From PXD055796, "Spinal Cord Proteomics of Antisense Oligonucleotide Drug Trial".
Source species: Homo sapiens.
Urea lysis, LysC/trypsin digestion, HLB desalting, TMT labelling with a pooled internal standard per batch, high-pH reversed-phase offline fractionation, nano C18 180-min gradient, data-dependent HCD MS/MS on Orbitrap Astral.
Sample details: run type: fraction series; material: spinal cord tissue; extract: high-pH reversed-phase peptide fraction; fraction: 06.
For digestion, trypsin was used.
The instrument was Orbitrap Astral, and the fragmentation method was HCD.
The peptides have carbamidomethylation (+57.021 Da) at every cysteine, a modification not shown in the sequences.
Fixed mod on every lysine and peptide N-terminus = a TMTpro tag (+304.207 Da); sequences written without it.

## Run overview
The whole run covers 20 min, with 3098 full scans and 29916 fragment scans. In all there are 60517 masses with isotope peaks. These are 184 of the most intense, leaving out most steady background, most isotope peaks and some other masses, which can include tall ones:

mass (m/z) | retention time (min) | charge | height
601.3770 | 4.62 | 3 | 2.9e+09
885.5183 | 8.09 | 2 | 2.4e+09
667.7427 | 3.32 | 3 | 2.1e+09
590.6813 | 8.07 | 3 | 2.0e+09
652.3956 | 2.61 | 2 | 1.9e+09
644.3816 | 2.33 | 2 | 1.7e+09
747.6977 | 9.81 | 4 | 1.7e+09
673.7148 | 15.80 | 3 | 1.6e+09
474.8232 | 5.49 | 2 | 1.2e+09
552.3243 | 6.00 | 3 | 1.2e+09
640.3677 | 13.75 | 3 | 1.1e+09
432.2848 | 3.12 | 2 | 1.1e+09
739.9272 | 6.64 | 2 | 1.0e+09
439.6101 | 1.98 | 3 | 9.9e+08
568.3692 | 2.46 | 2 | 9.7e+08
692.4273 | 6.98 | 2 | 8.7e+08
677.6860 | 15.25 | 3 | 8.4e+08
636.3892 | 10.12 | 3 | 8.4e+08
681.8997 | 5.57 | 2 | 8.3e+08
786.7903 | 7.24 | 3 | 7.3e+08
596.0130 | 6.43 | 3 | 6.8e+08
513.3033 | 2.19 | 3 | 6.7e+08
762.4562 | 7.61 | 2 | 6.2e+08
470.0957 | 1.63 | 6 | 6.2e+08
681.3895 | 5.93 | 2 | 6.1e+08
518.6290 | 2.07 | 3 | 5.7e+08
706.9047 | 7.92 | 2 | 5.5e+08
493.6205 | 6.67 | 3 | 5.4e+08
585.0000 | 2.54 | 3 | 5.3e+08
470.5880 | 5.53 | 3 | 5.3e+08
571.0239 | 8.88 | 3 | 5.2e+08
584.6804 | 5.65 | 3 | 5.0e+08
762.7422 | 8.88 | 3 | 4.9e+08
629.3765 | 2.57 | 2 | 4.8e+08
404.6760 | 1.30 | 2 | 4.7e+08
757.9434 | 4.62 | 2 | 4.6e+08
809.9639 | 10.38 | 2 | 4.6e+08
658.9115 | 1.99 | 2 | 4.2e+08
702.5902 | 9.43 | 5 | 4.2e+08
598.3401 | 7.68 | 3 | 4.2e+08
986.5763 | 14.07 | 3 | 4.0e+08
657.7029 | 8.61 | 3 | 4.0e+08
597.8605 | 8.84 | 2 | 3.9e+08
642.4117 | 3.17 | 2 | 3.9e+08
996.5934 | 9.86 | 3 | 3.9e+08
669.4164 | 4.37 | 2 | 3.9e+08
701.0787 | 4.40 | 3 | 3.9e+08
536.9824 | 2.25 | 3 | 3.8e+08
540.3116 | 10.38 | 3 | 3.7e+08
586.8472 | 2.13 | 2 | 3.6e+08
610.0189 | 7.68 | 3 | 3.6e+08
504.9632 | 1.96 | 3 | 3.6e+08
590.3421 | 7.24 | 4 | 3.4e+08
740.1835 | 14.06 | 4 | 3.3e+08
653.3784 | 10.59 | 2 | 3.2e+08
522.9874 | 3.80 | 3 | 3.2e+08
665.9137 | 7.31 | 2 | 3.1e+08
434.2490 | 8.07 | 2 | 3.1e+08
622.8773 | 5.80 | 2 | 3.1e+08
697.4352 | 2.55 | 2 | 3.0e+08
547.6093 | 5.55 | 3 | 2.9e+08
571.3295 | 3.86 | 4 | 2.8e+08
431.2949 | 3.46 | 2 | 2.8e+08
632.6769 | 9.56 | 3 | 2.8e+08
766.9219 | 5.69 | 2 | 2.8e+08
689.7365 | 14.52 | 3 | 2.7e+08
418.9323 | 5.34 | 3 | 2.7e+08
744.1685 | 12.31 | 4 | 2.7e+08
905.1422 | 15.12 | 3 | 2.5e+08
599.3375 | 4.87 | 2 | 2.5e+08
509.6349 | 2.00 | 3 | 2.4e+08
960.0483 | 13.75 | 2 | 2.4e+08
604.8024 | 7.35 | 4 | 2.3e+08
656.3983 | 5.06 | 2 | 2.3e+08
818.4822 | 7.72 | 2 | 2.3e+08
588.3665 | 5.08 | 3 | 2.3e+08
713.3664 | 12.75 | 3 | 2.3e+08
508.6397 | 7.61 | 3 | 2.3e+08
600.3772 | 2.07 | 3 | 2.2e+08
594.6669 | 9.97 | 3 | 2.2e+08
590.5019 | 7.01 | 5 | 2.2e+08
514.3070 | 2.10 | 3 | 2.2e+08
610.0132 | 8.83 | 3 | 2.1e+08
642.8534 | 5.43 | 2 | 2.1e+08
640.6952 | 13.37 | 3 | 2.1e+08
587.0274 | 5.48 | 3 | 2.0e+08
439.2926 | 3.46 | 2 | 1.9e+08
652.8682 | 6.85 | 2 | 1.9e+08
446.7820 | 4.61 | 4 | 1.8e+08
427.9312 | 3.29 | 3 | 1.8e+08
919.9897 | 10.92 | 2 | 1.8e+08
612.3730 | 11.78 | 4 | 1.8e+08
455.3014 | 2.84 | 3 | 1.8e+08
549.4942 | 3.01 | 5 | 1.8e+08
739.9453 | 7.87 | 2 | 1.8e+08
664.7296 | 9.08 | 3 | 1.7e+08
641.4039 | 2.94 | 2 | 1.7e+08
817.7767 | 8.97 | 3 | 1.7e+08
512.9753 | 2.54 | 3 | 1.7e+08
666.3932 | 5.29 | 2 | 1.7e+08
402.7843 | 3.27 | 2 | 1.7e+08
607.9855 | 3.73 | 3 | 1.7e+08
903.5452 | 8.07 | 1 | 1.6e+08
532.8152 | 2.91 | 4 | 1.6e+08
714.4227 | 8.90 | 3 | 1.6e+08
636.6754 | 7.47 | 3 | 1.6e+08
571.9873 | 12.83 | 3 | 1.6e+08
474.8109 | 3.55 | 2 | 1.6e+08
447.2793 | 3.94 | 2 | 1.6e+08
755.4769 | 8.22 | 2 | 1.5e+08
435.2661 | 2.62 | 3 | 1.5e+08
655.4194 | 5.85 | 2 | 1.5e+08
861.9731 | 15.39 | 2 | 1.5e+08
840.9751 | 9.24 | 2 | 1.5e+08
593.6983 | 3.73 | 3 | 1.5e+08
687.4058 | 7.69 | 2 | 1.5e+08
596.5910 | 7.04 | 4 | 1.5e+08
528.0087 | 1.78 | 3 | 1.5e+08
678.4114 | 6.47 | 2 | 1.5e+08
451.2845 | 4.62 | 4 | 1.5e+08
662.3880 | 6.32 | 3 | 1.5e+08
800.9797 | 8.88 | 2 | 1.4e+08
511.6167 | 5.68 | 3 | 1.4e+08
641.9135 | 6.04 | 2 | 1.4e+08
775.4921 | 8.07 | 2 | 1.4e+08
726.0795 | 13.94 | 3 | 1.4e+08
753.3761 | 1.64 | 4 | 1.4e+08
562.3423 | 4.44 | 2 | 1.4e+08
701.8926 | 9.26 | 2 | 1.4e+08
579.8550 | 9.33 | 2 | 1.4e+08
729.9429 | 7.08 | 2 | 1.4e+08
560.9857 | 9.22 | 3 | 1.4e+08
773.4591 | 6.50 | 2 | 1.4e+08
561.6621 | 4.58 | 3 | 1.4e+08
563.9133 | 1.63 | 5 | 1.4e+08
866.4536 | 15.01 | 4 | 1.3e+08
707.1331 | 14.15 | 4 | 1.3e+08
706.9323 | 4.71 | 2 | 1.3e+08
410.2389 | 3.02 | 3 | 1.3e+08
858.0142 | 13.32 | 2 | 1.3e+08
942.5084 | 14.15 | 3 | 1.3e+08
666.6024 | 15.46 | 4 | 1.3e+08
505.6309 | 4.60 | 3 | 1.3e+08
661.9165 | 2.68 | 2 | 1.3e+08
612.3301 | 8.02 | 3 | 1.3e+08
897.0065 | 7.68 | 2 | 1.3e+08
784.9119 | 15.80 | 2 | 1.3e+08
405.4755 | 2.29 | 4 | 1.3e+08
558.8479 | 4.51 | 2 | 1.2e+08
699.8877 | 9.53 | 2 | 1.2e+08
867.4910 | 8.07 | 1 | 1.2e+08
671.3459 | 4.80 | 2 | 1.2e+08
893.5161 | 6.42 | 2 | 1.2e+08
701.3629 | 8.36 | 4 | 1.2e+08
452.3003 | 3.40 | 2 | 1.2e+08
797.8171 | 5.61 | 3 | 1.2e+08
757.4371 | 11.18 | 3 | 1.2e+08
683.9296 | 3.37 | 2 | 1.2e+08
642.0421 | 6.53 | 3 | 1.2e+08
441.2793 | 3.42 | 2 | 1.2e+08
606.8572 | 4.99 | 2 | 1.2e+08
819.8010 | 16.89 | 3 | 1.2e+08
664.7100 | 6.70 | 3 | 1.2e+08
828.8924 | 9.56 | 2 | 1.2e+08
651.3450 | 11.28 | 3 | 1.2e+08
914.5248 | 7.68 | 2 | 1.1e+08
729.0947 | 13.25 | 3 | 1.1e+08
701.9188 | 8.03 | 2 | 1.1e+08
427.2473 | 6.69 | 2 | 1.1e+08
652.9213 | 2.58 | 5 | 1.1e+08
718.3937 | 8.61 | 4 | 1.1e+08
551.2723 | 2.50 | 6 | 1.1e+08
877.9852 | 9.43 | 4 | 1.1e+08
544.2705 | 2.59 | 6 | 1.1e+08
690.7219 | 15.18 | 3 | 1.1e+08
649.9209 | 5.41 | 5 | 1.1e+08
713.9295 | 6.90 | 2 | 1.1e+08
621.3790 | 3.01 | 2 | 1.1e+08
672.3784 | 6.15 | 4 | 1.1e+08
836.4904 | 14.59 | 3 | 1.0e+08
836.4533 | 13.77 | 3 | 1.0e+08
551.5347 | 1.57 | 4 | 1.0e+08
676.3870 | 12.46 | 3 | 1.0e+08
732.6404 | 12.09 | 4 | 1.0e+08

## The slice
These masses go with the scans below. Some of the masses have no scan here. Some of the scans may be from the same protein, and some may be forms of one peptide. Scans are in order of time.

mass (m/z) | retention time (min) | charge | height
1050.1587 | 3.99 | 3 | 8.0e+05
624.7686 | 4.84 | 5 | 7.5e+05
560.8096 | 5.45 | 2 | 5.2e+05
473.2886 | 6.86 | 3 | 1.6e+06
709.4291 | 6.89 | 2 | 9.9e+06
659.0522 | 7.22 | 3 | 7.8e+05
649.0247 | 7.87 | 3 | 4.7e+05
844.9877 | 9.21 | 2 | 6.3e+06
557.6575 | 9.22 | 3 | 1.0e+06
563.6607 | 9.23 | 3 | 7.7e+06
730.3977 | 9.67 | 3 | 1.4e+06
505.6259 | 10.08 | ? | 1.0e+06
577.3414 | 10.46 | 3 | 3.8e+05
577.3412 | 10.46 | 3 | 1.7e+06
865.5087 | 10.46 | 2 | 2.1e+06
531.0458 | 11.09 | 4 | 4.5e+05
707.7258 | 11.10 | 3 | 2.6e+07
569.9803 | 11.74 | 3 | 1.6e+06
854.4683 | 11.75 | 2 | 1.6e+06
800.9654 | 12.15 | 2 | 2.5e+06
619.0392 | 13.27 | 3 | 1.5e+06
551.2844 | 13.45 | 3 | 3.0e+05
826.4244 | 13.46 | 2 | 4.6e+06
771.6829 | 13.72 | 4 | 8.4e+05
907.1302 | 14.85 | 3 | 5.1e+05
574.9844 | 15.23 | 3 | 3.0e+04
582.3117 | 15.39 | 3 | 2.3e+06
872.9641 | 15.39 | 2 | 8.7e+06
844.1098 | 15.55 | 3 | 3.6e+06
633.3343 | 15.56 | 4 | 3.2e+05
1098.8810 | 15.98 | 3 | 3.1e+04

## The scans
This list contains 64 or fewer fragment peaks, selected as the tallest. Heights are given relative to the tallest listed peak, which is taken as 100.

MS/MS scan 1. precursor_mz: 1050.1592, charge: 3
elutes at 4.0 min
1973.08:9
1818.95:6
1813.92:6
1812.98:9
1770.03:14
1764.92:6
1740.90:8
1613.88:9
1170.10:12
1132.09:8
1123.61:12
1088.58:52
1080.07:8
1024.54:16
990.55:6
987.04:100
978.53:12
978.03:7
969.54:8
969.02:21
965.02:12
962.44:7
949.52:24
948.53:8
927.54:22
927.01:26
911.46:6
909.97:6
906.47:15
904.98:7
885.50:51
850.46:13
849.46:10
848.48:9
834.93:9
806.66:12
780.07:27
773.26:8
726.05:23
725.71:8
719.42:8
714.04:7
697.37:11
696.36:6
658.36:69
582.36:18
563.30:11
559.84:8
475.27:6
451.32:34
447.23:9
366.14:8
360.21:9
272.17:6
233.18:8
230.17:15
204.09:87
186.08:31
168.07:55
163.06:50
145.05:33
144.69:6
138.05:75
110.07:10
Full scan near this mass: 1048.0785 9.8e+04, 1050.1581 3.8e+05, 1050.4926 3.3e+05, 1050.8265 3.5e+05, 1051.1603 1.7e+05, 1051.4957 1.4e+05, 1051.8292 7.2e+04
Fragment ions: y1 (451.32) | y2 (582.36) | y3 (719.42) | y3^2+ (360.21) | y4 (850.46) | y5 (949.52) | y5^2+ (475.27) | HexNAc fragment oxonium (138.05) | HexNAc-2H2O oxonium (168.07) | HexNAc-H2O oxonium (186.08) | HexNAc oxonium (204.09) | HexHexNAc oxonium (366.14) | Y1^3+ (658.36) | Y2^3+ (726.05) | Y3^3+ (780.07) | Y0^2+ (885.50) | Y1^2+ (987.04) | Y2^2+ (1088.58) | Y1 (1973.08) | Imm-H (110.07)
Sequences that fit: {"N[Glycan:HexNAc2Hex6]STTLVMHMK": "90%"}

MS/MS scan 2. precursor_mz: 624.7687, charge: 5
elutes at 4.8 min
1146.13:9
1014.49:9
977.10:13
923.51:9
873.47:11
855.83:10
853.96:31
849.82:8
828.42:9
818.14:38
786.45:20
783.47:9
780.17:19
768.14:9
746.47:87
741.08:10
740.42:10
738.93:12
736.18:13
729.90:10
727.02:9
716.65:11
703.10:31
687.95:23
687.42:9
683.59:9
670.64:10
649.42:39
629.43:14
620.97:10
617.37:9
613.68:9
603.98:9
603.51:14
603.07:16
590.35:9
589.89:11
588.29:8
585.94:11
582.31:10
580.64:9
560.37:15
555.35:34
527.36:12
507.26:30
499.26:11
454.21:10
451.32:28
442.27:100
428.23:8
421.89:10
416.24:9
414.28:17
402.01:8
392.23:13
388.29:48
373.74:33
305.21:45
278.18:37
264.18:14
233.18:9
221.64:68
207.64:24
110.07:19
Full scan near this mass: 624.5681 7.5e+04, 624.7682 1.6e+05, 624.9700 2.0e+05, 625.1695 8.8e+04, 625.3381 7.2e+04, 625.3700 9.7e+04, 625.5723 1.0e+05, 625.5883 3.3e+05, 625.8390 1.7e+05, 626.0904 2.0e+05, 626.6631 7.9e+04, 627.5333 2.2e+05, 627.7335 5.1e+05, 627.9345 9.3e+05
Fragment ions: y1 (451.32) | y3 (649.42) | y4 (746.47) | y4^2+ (373.74) | y5^2+ (589.89) | y7^2+ (687.95) | y8^3+ (603.07) | y11^3+ (703.10) | y14^3+ (818.14) | y15^3+ (855.83) | b1 (442.27) | b1^2+ (221.64) | b2 (555.35) | b2^2+ (278.18) | b4 (783.47) | b4^2+ (392.23) | b6^2+ (507.26) | b10^2+ (873.47) | a1 (414.28) | a2 (527.36) | int KPV (629.43) | Imm-H (110.07) | tag ion (305.21)
Sequences that fit: {"HLLDDN[Deamidated]GQDKPVKPPTK": "95%"}

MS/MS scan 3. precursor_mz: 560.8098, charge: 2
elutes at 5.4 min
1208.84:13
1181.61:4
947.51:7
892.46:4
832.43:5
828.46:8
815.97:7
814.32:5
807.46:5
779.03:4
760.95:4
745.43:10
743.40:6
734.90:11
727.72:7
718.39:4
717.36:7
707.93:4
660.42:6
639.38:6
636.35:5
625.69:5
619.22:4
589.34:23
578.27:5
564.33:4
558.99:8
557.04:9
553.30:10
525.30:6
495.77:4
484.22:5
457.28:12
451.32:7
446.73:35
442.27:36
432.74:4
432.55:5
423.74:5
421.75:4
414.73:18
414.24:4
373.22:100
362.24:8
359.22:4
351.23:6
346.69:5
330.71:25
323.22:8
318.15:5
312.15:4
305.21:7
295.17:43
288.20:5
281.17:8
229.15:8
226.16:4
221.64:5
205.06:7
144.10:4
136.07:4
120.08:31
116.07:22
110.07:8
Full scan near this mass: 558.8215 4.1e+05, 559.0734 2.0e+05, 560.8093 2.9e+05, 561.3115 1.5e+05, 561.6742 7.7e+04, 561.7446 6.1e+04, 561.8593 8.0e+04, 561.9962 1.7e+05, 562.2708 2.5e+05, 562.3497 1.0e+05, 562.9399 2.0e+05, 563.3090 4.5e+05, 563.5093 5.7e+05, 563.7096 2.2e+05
Fragment ions: y1 (116.07) | y2 (229.15) | b1 (442.27) | b2 (589.34) | b4 (745.43) | b4^2+ (373.22) | b5 (892.46) | b5^2+ (446.73) | b5-CH4SO (828.46) | a3 (660.42) | int GM[Oxidation] (205.06) | int GM[Oxidation]L (318.15) | Imm-H (110.07) | Imm-F (120.08) | tag ion (305.21)
Sequences that fit: {"HFVGM[Oxidation]LP": "95%"}

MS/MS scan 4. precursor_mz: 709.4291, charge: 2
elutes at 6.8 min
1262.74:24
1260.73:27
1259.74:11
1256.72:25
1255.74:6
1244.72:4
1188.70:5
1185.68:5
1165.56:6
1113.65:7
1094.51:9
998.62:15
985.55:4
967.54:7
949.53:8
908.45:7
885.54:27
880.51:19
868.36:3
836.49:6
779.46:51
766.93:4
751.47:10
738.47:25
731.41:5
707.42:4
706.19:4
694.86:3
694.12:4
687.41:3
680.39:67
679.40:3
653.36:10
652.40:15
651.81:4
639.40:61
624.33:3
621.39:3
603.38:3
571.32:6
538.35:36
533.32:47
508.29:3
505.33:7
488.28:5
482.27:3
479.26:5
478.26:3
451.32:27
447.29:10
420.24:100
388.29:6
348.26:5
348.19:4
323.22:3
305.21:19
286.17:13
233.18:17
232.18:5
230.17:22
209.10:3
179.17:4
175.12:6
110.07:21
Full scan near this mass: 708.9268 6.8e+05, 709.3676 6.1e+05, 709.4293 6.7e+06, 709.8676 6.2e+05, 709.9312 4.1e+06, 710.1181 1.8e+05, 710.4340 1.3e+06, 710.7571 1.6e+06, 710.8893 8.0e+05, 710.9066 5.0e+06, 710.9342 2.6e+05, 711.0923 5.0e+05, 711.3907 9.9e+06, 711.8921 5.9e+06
Fragment ions: y1 (451.32) | y2 (538.35) | y3 (639.40) | y4 (738.47) | y5 (885.54) | y6 (998.62) | b1 (420.24) | b2 (533.32) | b3 (680.39) | b4 (779.46) | b5 (880.51) | b6 (967.54) | y3-H2O (621.39) | b6-H2O (949.53) | a2 (505.33) | a3 (652.40) | a4 (751.47) | int FVT (348.19) | tag ion (305.21)
Sequences that fit: {"DIFVTSK": "99%"}

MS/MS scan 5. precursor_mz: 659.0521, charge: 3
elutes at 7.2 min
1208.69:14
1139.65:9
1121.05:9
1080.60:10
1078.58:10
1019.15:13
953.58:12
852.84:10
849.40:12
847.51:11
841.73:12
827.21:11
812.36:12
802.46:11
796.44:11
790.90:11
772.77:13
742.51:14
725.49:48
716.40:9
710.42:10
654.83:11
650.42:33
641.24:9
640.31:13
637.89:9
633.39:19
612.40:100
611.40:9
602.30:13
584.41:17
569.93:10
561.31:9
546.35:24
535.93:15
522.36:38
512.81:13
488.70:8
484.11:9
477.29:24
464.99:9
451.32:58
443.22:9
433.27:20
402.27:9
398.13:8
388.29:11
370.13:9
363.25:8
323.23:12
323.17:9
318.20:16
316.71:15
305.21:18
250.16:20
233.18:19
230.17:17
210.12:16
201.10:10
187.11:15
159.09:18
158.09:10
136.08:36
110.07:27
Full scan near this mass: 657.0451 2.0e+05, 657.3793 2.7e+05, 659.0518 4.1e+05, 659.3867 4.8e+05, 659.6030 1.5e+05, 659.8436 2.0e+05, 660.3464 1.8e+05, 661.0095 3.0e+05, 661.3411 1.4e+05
Fragment ions: y1 (451.32) | y2 (522.36) | y3 (650.42) | b1 (402.27) | b3 (612.40) | b4 (725.49) | b6 (953.58) | b8 (1139.65) | y3-NH3 (633.39) | a3 (584.41) | tag ion (305.21)
Sequences that fit: {"PPLLNNADSVQAK": "99%"}

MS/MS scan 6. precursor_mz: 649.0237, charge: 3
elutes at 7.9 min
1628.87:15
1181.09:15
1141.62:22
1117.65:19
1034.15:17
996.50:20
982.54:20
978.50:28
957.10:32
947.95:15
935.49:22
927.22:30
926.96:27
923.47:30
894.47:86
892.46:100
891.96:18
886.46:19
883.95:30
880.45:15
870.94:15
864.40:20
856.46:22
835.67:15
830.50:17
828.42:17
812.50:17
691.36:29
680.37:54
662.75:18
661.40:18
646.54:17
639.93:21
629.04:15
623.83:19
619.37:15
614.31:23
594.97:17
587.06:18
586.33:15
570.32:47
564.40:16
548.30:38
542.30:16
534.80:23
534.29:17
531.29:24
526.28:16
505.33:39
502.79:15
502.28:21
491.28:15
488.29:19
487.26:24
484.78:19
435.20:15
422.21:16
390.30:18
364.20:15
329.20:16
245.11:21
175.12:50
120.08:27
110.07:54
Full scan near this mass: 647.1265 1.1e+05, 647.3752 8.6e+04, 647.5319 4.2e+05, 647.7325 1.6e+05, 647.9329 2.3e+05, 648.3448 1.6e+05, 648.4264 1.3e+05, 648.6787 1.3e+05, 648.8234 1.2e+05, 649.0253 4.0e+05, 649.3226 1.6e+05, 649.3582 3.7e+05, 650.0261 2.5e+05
Fragment ions: y1 (175.12) | y3 (329.20) | y5 (487.26) | y6 (586.33) | y8 (812.50) | y11 (1117.65) | b4 (828.42) | b6 (996.50) | b8^2+ (623.83) | b9^2+ (680.37) | y13-H2O^2+ (691.36) | b6-H2O (978.50) | a1 (390.30) | Imm-H (110.07)
Sequences that fit: {"LQMEAPHIIVGTPGR with a sodium ion in place of a proton (+21.982 Da); the site is not settled": "90%"}

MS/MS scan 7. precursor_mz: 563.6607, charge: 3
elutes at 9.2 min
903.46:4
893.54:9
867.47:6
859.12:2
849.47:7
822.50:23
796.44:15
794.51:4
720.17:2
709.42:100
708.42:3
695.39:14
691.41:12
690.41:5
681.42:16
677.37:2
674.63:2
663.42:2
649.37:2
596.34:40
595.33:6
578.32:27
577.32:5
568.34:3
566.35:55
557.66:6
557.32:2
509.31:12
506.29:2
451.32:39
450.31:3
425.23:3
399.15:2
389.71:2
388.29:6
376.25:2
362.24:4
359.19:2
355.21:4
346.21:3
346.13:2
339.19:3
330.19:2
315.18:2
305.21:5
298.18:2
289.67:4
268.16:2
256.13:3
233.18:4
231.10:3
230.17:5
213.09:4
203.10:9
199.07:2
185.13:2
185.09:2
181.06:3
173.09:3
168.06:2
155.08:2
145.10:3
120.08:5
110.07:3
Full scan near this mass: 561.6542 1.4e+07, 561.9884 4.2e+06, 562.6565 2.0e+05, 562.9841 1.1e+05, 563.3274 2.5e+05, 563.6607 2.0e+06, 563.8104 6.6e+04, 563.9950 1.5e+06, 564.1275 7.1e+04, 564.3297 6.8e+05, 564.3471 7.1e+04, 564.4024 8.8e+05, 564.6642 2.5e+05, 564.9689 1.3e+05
Fragment ions: y1 (451.32) | y2 (566.35) | y3 (695.39) | y4 (796.44) | y5 (867.47) | b1 (362.24) | b2 (509.31) | b3 (596.34) | b4 (709.42) | b5 (822.50) | b6 (893.54) | y3-H2O (677.37) | y3-H2O^2+ (339.19) | y4-H2O^2+ (389.71) | y5-H2O (849.47) | y5-H2O^2+ (425.23) | b3-H2O (578.32) | b4-H2O (691.41) | a3 (568.34) | a4 (681.42) | a5 (794.51) | parent-H2O^3+ (557.66) | int AT-CO (145.10) | int AT-H2O (155.08) | int AT (173.09) | int LA (185.13) | int TE-CO (203.10) | int TE-H2O (213.09) | int TE (231.10) | Imm-F (120.08) | tag ion (305.21)
Sequences that fit: {"GFSLLATEDK": "99%"}

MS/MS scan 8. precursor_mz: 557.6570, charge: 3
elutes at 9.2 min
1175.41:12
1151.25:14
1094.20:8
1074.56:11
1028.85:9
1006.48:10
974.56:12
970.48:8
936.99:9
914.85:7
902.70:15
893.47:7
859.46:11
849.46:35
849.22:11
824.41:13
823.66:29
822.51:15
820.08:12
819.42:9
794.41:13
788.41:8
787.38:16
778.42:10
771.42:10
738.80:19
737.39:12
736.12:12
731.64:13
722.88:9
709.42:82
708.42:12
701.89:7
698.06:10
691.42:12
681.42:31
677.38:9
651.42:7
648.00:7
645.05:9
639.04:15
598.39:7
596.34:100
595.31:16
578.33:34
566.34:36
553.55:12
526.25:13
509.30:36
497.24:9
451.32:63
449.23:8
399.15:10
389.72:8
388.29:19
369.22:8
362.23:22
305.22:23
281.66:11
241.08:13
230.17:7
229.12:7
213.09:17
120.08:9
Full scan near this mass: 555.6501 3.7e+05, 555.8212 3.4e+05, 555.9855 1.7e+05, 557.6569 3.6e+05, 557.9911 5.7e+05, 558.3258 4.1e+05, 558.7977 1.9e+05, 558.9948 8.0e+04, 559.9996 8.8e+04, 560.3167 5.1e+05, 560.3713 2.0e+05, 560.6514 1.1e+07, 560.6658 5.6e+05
Compared with scan 7, the neutral mass is about 18.01 Da lighter. Shared peaks include scan 7's b1, b2, b3, b4, b5, y1 and y2. Moved by the same mass: scan 7's y4 to 778.42, y5 to 849.46.
Fragment ions: y1 (451.32) | y2 (566.34) | y4 (778.42) | y4^2+ (389.72) | y5 (849.46) | b1 (362.23) | b2 (509.30) | b3 (596.34) | b4 (709.42) | b5 (822.51) | b3-H2O (578.33) | a4 (681.42) | int T[Dehydrated]E (213.09) | int AT[Dehydrated]ED (399.15) | Imm-F (120.08)
Sequences that fit: {"GFSLLAT[Dehydrated]EDK": "60%", "GFSLLATE[Dehydrated]DK": "30%"}
The fragments leave the site open.

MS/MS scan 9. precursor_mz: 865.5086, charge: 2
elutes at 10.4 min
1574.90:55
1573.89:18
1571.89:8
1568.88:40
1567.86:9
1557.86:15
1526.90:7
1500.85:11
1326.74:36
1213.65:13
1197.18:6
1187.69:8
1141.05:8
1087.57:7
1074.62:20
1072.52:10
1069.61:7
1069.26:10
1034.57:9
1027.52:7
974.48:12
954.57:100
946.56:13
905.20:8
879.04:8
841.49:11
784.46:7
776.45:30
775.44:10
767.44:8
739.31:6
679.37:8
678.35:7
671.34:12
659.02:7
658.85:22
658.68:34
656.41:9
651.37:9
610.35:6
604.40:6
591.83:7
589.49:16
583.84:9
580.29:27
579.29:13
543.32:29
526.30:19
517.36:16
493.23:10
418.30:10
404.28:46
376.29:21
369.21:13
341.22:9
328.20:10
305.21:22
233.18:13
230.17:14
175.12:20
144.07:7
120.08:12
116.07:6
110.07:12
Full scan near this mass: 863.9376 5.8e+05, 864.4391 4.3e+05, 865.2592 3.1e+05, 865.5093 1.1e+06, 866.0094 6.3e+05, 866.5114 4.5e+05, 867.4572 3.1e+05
Fragment ions: y1 (175.12) | y5 (543.32) | y6 (656.41) | y7 (784.46) | y8 (841.49) | y9 (954.57) | y10 (1069.61) | y12 (1213.65) | y13 (1326.74) | b1 (404.28) | b2 (517.36) | b3 (604.40) | b5 (776.45) | b7 (946.56) | b8 (1074.62) | b9 (1187.69) | y3-NH3 (328.20) | y5-NH3 (526.30) | y7-NH3 (767.44) | a1 (376.29) | int LPTG (369.21) | tag ion (305.21)
Sequences that fit: {"VLSGDLGQLPTGIR": "99%"}

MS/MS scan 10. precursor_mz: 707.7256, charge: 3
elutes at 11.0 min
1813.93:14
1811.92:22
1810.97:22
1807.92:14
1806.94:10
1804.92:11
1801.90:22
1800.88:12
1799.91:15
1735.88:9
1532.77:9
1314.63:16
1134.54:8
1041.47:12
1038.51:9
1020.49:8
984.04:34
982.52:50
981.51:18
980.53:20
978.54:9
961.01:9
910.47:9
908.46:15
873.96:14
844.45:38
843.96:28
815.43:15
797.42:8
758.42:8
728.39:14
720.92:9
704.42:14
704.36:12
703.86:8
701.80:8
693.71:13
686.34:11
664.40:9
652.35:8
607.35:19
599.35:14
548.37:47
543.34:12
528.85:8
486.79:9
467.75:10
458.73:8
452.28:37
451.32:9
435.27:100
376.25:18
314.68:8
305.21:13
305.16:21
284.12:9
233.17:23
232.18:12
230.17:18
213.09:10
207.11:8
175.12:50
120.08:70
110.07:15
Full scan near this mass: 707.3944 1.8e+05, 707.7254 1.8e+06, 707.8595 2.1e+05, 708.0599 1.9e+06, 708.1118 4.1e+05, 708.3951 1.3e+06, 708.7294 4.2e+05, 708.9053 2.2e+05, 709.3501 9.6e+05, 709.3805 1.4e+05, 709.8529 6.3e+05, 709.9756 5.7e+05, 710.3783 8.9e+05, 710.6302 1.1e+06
Fragment ions: y1 (175.12) | y3 (435.27) | y7 (908.46) | b1 (376.25) | b5^2+ (607.35) | b7^2+ (720.92) | b9^2+ (843.96) | y2-NH3 (305.16) | y8-NH3 (1020.49) | Imm-F (120.08) | tag ion (305.21)
Sequences that fit: {"AKFEELNMDLFR": "90%"}

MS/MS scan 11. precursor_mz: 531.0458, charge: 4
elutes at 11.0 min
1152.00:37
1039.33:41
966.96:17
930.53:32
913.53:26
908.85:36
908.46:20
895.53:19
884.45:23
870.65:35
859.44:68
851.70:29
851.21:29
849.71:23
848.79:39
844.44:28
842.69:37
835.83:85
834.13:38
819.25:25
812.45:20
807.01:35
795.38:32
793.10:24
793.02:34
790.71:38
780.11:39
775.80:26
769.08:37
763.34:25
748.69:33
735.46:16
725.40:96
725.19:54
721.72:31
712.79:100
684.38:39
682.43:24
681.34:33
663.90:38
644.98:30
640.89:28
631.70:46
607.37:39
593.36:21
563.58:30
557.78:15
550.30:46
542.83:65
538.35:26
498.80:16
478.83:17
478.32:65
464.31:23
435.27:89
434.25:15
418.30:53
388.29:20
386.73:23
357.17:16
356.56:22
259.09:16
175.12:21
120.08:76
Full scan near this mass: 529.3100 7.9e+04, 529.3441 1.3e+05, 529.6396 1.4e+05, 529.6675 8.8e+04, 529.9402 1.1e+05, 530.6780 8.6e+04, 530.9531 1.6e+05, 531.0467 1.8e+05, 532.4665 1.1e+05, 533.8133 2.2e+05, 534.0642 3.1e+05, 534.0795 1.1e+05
Same neutral mass as scan 10, in a different charge state and at about the same time. The peaks in common include that scan's y1, y3 and y7.
Fragment ions: y1 (175.12) | y3 (435.27) | y4 (550.30) | y5 (681.34) | y6 (795.38) | y7 (908.46) | b4^2+ (542.83) | b6^2+ (663.90) | int ELN (357.17) | Imm-F (120.08)
Sequences that fit: {"AKFEELNMDLFR": "99%"}

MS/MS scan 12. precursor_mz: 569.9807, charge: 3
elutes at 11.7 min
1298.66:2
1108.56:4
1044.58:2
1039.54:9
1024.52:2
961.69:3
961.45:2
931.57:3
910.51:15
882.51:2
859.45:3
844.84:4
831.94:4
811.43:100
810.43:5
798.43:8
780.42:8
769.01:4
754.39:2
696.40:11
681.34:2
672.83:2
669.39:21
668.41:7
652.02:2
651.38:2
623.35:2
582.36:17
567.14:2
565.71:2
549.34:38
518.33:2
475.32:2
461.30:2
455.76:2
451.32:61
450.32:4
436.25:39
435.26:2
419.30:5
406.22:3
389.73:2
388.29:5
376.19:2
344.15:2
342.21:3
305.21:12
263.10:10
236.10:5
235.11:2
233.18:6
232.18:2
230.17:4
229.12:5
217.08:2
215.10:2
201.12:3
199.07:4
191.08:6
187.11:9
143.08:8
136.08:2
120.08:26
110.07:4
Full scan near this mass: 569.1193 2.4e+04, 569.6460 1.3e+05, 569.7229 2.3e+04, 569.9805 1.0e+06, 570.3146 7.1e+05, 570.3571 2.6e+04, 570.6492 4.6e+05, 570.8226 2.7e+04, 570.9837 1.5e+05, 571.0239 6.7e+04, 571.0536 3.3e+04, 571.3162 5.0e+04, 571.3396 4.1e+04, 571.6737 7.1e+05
Fragment ions: y1 (451.32) | y2 (582.36) | y3 (669.39) | y4 (798.43) | b1 (436.25) | b2 (549.34) | b3 (696.40) | b4 (811.43) | b5 (910.51) | b6 (1039.54) | y3-H2O (651.38) | y4-H2O (780.42) | b7-H2O (1108.56) | a3 (668.41) | a5 (882.51) | int DV-CO (187.11) | int ES-H2O (199.07) | int VE-CO (201.12) | int DV (215.10) | int ES (217.08) | int VE (229.12) | int FD-CO (235.11) | int FD (263.10) | int DVE (344.15) | int IFD (376.19) | Imm-F (120.08) | tag ion (305.21)
Sequences that fit: {"MIFDVESMK": "99%"}

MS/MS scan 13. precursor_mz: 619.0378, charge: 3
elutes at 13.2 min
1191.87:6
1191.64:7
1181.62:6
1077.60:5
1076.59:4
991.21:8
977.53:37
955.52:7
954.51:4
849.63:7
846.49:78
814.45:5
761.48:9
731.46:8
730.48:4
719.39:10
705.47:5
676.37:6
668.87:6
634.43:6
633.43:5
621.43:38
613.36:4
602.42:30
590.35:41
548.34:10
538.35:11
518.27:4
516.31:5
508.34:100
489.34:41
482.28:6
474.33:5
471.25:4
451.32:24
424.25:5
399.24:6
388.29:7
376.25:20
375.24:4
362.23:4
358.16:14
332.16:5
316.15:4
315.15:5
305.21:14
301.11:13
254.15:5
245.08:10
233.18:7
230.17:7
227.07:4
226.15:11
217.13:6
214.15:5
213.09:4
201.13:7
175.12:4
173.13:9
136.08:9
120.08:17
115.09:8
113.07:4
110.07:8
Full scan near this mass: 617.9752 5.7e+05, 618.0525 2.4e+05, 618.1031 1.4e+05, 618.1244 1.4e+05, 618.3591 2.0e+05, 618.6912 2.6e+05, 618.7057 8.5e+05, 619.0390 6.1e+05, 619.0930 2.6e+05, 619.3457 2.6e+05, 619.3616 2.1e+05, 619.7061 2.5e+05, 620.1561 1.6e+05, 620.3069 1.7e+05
Fragment ions: y1 (451.32) | y2 (508.34) | y3 (621.43) | b1 (376.25) | b2 (489.34) | b3 (602.42) | b4 (731.46) | b5 (846.49) | b6 (977.53) | b7 (1076.59) | int ED-H2O (227.07) | int ED (245.08) | int LED (358.16) | int ILED (471.25) | tag ion (305.21) | b7 isotope (1077.60)
Sequences that fit: {"AILEDMVRLGK with an M+2 precursor": "90%"}

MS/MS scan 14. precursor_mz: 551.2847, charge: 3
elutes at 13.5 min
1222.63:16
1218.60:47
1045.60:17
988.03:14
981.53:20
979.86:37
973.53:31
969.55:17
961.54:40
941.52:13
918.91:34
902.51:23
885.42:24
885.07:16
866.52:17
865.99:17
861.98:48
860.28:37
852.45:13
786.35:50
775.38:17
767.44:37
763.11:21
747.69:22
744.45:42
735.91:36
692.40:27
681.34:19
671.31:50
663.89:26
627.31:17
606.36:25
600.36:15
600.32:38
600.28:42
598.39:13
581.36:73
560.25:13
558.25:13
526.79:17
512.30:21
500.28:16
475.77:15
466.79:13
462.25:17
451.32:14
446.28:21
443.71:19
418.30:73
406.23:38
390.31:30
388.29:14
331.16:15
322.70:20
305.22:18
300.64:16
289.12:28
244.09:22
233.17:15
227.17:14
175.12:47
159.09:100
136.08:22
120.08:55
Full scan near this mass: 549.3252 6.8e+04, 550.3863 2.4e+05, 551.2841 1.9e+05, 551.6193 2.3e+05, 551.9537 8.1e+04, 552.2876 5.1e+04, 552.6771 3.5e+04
Fragment ions: y1 (175.12) | y4 (600.28) | y4^2+ (300.64) | y5 (671.31) | y6 (786.35) | y7 (885.42) | b1 (418.30) | b2 (581.36) | b3 (767.44) | b4 (866.52) | b5 (981.53) | a1 (390.31) | Imm-F (120.08) | Imm-Y (136.08) | Imm-W (159.09) | tag ion (305.22)
Sequences that fit: {"LYWVDAFYDR": "99%"}

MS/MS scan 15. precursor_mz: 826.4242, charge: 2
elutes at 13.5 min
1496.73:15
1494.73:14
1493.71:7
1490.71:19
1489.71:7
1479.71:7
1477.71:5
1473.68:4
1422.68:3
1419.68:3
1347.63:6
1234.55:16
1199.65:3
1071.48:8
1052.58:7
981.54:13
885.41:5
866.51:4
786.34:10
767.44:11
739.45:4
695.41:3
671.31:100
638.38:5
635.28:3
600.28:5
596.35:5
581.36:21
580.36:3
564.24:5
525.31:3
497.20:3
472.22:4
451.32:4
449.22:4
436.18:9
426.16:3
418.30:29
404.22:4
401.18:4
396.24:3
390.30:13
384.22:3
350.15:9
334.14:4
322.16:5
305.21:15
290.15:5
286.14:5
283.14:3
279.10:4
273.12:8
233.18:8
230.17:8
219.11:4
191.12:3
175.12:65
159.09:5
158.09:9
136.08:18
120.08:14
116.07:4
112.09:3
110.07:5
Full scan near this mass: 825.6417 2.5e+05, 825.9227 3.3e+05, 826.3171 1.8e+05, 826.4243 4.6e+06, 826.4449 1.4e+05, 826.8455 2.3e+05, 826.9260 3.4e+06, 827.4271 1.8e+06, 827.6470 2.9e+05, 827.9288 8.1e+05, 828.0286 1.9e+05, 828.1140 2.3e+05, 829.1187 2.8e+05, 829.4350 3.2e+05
The same neutral mass as scan 14, at another charge and at about the same time. Recurring here: scan 14's b3, b4, b5, y1, y4, y5, y6 and y7.
Fragment ions: y1 (175.12) | y2 (290.15) | y4 (600.28) | y5 (671.31) | y6 (786.34) | y7 (885.41) | y8 (1071.48) | y9 (1234.55) | b1 (418.30) | b2 (581.36) | b3 (767.44) | b4 (866.51) | b5 (981.54) | b6 (1052.58) | b7 (1199.65) | b9 (1477.71) | y1-NH3 (158.09) | y2-NH3 (273.12) | y3-NH3 (436.18) | a1 (390.30) | a3 (739.45) | int AF-CO (191.12) | int AF (219.11) | int YD (279.10) | int YW-CO (322.16) | int DAF (334.14) | int YW (350.15) | int WVD (401.18) | int FYD (426.16) | int YWV (449.22) | int WVDA (472.22) | int DAFY (497.20) | int YWVD (564.24) | Imm-R-NH3 (112.09) | Imm-F (120.08) | Imm-Y (136.08) | Imm-W (159.09) | tag ion (305.21)
Sequences that fit: {"LYWVDAFYDR": "99%"}

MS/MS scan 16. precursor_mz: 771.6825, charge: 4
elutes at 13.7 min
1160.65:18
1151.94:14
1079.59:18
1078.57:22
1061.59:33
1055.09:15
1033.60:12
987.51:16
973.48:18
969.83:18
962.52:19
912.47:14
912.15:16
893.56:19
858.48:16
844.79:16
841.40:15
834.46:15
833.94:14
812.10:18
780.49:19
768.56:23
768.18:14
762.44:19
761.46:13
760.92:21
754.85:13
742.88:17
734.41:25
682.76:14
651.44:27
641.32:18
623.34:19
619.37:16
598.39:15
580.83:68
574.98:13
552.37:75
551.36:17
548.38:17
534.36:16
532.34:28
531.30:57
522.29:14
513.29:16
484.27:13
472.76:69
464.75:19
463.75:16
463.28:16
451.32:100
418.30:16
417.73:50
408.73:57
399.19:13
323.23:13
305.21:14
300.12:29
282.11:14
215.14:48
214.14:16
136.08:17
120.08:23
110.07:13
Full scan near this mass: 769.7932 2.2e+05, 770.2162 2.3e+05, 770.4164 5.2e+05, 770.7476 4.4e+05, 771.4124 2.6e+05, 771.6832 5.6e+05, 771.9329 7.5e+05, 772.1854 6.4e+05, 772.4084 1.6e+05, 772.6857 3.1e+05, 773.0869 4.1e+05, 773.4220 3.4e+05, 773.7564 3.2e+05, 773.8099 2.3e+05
Fragment ions: y1 (451.32) | y2 (552.37) | y3 (651.44) | y4 (780.49) | y5 (893.56) | b1 (418.30) | b2 (532.34) | b3 (619.37) | b5 (834.46) | b6 (962.52) | b7 (1061.59) | b8 (1160.65) | y2-H2O (534.36) | a7 (1033.60) | int PSD-H2O (282.11) | int PSD (300.12) | int PSDV (399.19) | int PSDVLE (641.32) | tag ion (305.21)
Sequences that fit: {"LNSNTQVVLLSATM[Oxidation]PSDVLEVTK": "99%"}

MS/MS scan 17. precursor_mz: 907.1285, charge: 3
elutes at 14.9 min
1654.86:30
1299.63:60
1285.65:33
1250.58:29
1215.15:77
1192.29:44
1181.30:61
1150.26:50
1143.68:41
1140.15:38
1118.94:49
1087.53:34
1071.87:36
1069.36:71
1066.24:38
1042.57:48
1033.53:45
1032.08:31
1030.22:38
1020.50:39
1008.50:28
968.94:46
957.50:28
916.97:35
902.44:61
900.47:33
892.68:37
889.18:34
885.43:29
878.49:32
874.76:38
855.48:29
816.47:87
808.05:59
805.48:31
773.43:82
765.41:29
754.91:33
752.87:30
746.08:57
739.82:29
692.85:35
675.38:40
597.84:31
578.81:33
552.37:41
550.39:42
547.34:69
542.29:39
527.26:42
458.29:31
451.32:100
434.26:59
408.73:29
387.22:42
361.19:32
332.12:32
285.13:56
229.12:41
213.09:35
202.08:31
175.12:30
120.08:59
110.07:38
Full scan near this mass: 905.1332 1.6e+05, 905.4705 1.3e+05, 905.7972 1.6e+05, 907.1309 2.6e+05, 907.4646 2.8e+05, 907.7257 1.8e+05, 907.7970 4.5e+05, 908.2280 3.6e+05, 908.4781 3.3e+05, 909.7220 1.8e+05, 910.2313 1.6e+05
Fragment ions: y1 (175.12) | y8 (1033.53) | y10 (1299.63) | b1 (434.26) | b2 (547.34) | b4 (773.43) | b13^2+ (900.47) | b14^2+ (957.50) | y7-H2O (902.44) | int FHEI (527.26) | Imm-H (110.07) | Imm-F (120.08)
Sequences that fit: {"ELPEVTNSVFHEINMWVSQR": "90%"}

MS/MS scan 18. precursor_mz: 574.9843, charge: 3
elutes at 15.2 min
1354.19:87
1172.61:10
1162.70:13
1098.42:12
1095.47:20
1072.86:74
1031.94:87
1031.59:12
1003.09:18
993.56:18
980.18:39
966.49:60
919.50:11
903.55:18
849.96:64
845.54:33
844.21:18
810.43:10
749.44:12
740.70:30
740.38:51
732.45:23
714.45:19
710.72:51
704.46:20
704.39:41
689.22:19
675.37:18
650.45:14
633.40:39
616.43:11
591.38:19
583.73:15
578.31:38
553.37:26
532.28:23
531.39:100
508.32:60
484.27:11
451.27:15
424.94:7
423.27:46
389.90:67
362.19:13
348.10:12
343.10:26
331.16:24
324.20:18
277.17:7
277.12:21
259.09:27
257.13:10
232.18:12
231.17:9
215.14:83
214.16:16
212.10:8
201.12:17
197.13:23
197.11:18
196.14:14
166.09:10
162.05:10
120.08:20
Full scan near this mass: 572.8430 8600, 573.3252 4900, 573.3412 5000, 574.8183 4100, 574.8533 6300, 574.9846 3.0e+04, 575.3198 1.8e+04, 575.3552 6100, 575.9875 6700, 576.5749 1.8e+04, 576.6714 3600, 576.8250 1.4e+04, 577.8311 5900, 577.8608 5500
Fragment ions: y2 (215.14) | b5 (732.45) | b6 (845.54) | b9 (1162.70) | y2-H2O (197.13) | b5-H2O (714.45) | a5 (704.46) | Imm-F (120.08)
Sequences that fit: {"LGGSLIVAFEGCPV": "90%"}

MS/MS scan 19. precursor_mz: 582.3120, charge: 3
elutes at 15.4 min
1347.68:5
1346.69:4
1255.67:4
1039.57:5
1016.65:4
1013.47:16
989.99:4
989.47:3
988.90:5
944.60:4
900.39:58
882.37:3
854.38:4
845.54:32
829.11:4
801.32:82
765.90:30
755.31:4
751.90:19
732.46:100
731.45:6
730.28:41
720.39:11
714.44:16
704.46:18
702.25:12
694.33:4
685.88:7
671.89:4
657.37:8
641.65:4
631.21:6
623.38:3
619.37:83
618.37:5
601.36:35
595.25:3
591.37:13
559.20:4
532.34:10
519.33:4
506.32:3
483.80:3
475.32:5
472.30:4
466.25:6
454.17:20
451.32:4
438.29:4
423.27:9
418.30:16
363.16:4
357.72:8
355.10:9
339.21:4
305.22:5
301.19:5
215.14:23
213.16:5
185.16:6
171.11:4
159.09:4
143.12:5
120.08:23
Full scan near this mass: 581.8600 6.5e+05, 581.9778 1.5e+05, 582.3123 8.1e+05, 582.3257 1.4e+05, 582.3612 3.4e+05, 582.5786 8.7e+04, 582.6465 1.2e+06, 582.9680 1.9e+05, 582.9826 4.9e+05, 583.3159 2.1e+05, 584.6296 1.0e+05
Compared with scan 18, this peptide measures about 21.98 Da heavier. The peaks in common include that scan's b5, b6 and y2.
Fragment ions: y2 (215.14) | y6 (730.28) | y7 (801.32) | y8 (900.39) | y9 (1013.47) | b1 (418.30) | b2 (475.32) | b3 (532.34) | b4 (619.37) | b5 (732.46) | b6 (845.54) | b7 (944.60) | y8-H2O (882.37) | b4-H2O (601.36) | b5-H2O (714.44) | a4 (591.37) | a5 (704.46) | int VA-CO (143.12) | int VA (171.11) | int IV-CO (185.16) | int IV (213.16) | Imm-F (120.08) | tag ion (305.22)
Sequences that fit: {"LGGSLIVAFEGCPV plus a sodium ion in place of a proton (+21.982 Da), site not determined": "90%"}

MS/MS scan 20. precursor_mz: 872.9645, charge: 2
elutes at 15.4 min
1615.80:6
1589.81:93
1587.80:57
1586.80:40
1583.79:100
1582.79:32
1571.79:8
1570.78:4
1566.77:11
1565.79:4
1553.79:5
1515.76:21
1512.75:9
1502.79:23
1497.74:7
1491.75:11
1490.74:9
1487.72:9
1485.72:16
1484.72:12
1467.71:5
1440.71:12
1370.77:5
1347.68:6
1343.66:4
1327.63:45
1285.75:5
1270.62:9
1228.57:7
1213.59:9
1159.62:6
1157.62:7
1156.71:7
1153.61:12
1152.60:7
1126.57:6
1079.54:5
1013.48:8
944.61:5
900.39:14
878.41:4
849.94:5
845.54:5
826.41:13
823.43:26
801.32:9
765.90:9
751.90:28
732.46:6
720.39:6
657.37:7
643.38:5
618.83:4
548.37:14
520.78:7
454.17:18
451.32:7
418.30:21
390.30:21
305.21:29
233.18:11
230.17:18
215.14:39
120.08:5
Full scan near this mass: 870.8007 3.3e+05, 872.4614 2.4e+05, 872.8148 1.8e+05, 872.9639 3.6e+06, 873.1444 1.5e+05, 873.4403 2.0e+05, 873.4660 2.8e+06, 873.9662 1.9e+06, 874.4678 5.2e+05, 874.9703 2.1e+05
Same neutral mass as scan 19, at another charge and at about the same time. Shared peaks include that scan's b1, b5, b6, b7, y2, y7, y8 and y9.
Fragment ions: y2 (215.14) | y7 (801.32) | y8 (900.39) | y9 (1013.48) | y10 (1126.57) | y11 (1213.59) | y12 (1270.62) | y13 (1327.63) | b1 (418.30) | b5 (732.46) | b6 (845.54) | b7 (944.61) | b11 (1370.77) | a1 (390.30) | Imm-F (120.08) | tag ion (305.21)
Sequences that fit: {"LGGSLIVAFEGCPV, carrying a sodium ion in place of a proton (+21.982 Da) at an undetermined site": "90%"}

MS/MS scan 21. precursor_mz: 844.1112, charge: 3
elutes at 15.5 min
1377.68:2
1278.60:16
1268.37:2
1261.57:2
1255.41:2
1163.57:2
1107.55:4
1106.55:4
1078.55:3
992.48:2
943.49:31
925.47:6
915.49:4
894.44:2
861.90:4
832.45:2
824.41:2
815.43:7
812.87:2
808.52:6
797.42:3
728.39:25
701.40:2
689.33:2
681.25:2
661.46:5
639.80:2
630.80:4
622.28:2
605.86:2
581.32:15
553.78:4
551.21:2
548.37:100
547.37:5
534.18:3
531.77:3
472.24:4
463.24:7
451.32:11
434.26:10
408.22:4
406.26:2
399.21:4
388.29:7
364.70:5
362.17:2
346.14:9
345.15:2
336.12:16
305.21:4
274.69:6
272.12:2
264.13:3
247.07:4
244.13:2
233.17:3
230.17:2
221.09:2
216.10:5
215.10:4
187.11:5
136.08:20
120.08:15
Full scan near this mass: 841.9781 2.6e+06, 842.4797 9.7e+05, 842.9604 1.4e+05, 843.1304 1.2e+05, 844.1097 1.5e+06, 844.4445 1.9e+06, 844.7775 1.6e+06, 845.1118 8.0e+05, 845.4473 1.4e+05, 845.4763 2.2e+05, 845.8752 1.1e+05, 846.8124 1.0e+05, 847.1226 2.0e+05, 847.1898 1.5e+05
Fragment ions: y1 (451.32) | y2 (548.37) | y2^2+ (274.69) | y3 (661.46) | y4 (808.52) | b1 (434.26) | b2 (581.32) | b3 (728.39) | b4 (815.43) | b5 (943.49) | b6 (1106.55) | b7 (1163.57) | b8 (1278.60) | b9 (1377.68) | b4-H2O (797.42) | b5-H2O (925.47) | b8-NH3 (1261.57) | a1 (406.26) | a5 (915.49) | a6 (1078.55) | int DV-CO (187.11) | int DV (215.10) | int SQ (216.10) | int YG (221.09) | int MD (247.07) | int GDV (272.12) | int YGD (336.12) | int DVM (346.14) | int DVF (362.17) | Imm-F (120.08) | Imm-Y (136.08) | tag ion (305.21) | b6 isotope (1107.55)
Sequences that fit: {"EFFSQYGDVMDVFIPK": "99%"}

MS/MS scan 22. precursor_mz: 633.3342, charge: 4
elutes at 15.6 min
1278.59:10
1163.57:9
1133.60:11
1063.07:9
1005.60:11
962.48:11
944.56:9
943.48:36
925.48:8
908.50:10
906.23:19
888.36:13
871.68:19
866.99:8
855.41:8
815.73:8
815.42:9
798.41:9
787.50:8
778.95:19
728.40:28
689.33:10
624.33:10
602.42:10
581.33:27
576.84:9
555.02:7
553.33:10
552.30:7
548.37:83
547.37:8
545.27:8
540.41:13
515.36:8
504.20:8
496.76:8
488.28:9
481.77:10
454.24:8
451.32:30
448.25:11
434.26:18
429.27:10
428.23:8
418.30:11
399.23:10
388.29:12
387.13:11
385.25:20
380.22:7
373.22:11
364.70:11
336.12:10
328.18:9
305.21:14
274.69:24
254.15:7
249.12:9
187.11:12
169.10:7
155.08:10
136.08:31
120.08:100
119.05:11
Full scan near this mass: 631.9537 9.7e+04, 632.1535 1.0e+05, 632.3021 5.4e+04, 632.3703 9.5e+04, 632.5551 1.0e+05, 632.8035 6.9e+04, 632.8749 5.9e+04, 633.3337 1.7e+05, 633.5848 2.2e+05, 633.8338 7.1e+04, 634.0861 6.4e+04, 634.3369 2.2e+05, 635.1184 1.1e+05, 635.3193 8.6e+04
Same neutral mass as scan 21, at another charge and at about the same time. Shared peaks include scan 21's b3, b4, b5, b7, b8, y1, y2 and y2^2+.
Fragment ions: y1 (451.32) | y2 (548.37) | y2^2+ (274.69) | b1 (434.26) | b2 (581.33) | b3 (728.40) | b4 (815.42) | b5 (943.48) | b7 (1163.57) | b8 (1278.59) | y6-NH3 (1005.60) | b5-H2O (925.48) | a2 (553.33) | int YGD (336.12) | Imm-F (120.08) | Imm-Y (136.08) | tag ion (305.21)
Sequences that fit: {"EFFSQYGDVMDVFIPK": "99%"}

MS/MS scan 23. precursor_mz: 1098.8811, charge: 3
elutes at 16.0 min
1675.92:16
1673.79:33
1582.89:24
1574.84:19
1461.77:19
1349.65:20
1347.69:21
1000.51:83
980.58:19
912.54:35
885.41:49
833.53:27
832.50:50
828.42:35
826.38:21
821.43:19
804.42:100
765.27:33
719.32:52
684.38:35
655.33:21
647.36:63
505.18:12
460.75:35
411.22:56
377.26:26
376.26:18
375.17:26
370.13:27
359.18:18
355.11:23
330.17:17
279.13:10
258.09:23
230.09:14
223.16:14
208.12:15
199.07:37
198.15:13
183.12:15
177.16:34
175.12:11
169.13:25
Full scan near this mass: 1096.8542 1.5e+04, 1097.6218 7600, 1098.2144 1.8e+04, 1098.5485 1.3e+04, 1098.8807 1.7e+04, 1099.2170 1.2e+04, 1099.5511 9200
Fragment ions: y1 (175.12) | y5 (719.32) | y8 (1000.51) | y11 (1347.69) | b1 (376.26) | b5 (821.43)
Sequences that fit: {"ATENTVNPCPDDTLISFLPLAHMFER with an M+2 precursor": "60%"}

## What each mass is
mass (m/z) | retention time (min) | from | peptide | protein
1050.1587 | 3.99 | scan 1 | N[Glycan:HexNAc2Hex6]STTLVMHMK | LRP1
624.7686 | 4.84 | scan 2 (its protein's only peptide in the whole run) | HLLDDN[Deamidated]GQDKPVKPPTK | CAST (rests on one peptide)
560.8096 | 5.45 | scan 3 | HFVGM[Oxidation]LP | DSTN
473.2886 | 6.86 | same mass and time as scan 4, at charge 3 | DIFVTSK | LRP1
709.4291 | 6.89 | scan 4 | DIFVTSK | LRP1
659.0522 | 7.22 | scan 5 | PPLLNNADSVQAK | PARP1
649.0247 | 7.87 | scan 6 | LQMEAPHIIVGTPGR plus a sodium ion in place of a proton (+21.982 Da), site not determined | EIF4A1
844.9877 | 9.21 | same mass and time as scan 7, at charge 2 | GFSLLATEDK | PARP1
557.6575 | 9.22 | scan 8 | GFSLLAT[Dehydrated]EDK (site uncertain) | PARP1
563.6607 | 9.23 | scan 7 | GFSLLATEDK | PARP1
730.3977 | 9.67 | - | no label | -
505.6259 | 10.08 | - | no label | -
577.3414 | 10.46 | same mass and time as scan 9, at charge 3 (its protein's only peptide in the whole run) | VLSGDLGQLPTGIR | PCK2 (rests on one peptide)
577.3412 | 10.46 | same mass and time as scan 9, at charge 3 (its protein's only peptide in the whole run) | VLSGDLGQLPTGIR | PCK2 (rests on one peptide)
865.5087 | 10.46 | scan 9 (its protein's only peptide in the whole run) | VLSGDLGQLPTGIR | PCK2 (rests on one peptide)
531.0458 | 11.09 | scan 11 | AKFEELNMDLFR | HSPA5
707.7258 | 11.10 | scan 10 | AKFEELNMDLFR | HSPA5
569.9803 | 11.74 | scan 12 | MIFDVESMK | PARP1
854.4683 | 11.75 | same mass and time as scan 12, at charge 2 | MIFDVESMK | PARP1
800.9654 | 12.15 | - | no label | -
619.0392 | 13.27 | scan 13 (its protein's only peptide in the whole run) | AILEDMVRLGK with an M+2 precursor | ACSL1 (or a close relative) (rests on one peptide)
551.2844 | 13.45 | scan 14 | LYWVDAFYDR | LRP1
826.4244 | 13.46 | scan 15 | LYWVDAFYDR | LRP1
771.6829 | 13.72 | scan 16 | LNSNTQVVLLSATM[Oxidation]PSDVLEVTK | EIF4A1
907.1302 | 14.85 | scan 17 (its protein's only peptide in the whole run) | ELPEVTNSVFHEINMWVSQR | MGLL (rests on one peptide)
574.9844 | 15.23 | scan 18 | LGGSLIVAFEGCPV | DSTN
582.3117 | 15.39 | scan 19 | LGGSLIVAFEGCPV plus a sodium ion in place of a proton (+21.982 Da), site not determined | DSTN
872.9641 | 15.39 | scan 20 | LGGSLIVAFEGCPV + a sodium ion in place of a proton (+21.982 Da) (site open) | DSTN
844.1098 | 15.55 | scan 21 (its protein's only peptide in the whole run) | EFFSQYGDVMDVFIPK | TARDBP (rests on one peptide)
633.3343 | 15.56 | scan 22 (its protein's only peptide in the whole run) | EFFSQYGDVMDVFIPK | TARDBP (rests on one peptide)
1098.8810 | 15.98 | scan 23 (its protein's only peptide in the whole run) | ATENTVNPCPDDTLISFLPLAHMFER with an M+2 precursor (uncertain) | ACSL1, if the peptide is right (rests on one peptide)

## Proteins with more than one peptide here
- Scans 1, 4, 14 and 15: 3 peptides of Prolow-density lipoprotein receptor-related protein 1 (LRP1, Q07954). These scans cover residues 690-696, 713-722 and 1825-1834 of its 4544 residues.
- Scans 3, 18, 19 and 20: 2 peptides of Destrin (DSTN, P60981). These scans cover residues 70-76 and 152-165 of its 165 residues.
- Scans 5, 7, 8 and 12: 3 peptides of Poly [ADP-ribose] polymerase 1 (PARP1, P09874). These scans cover residues 183-192, 675-683 and 749-761 of its 1014 residues.
- Scans 6 and 16: 2 peptides of Eukaryotic initiation factor 4A-I (EIF4A1, P60842). These scans cover residues 147-161 and 203-225 of its 406 residues.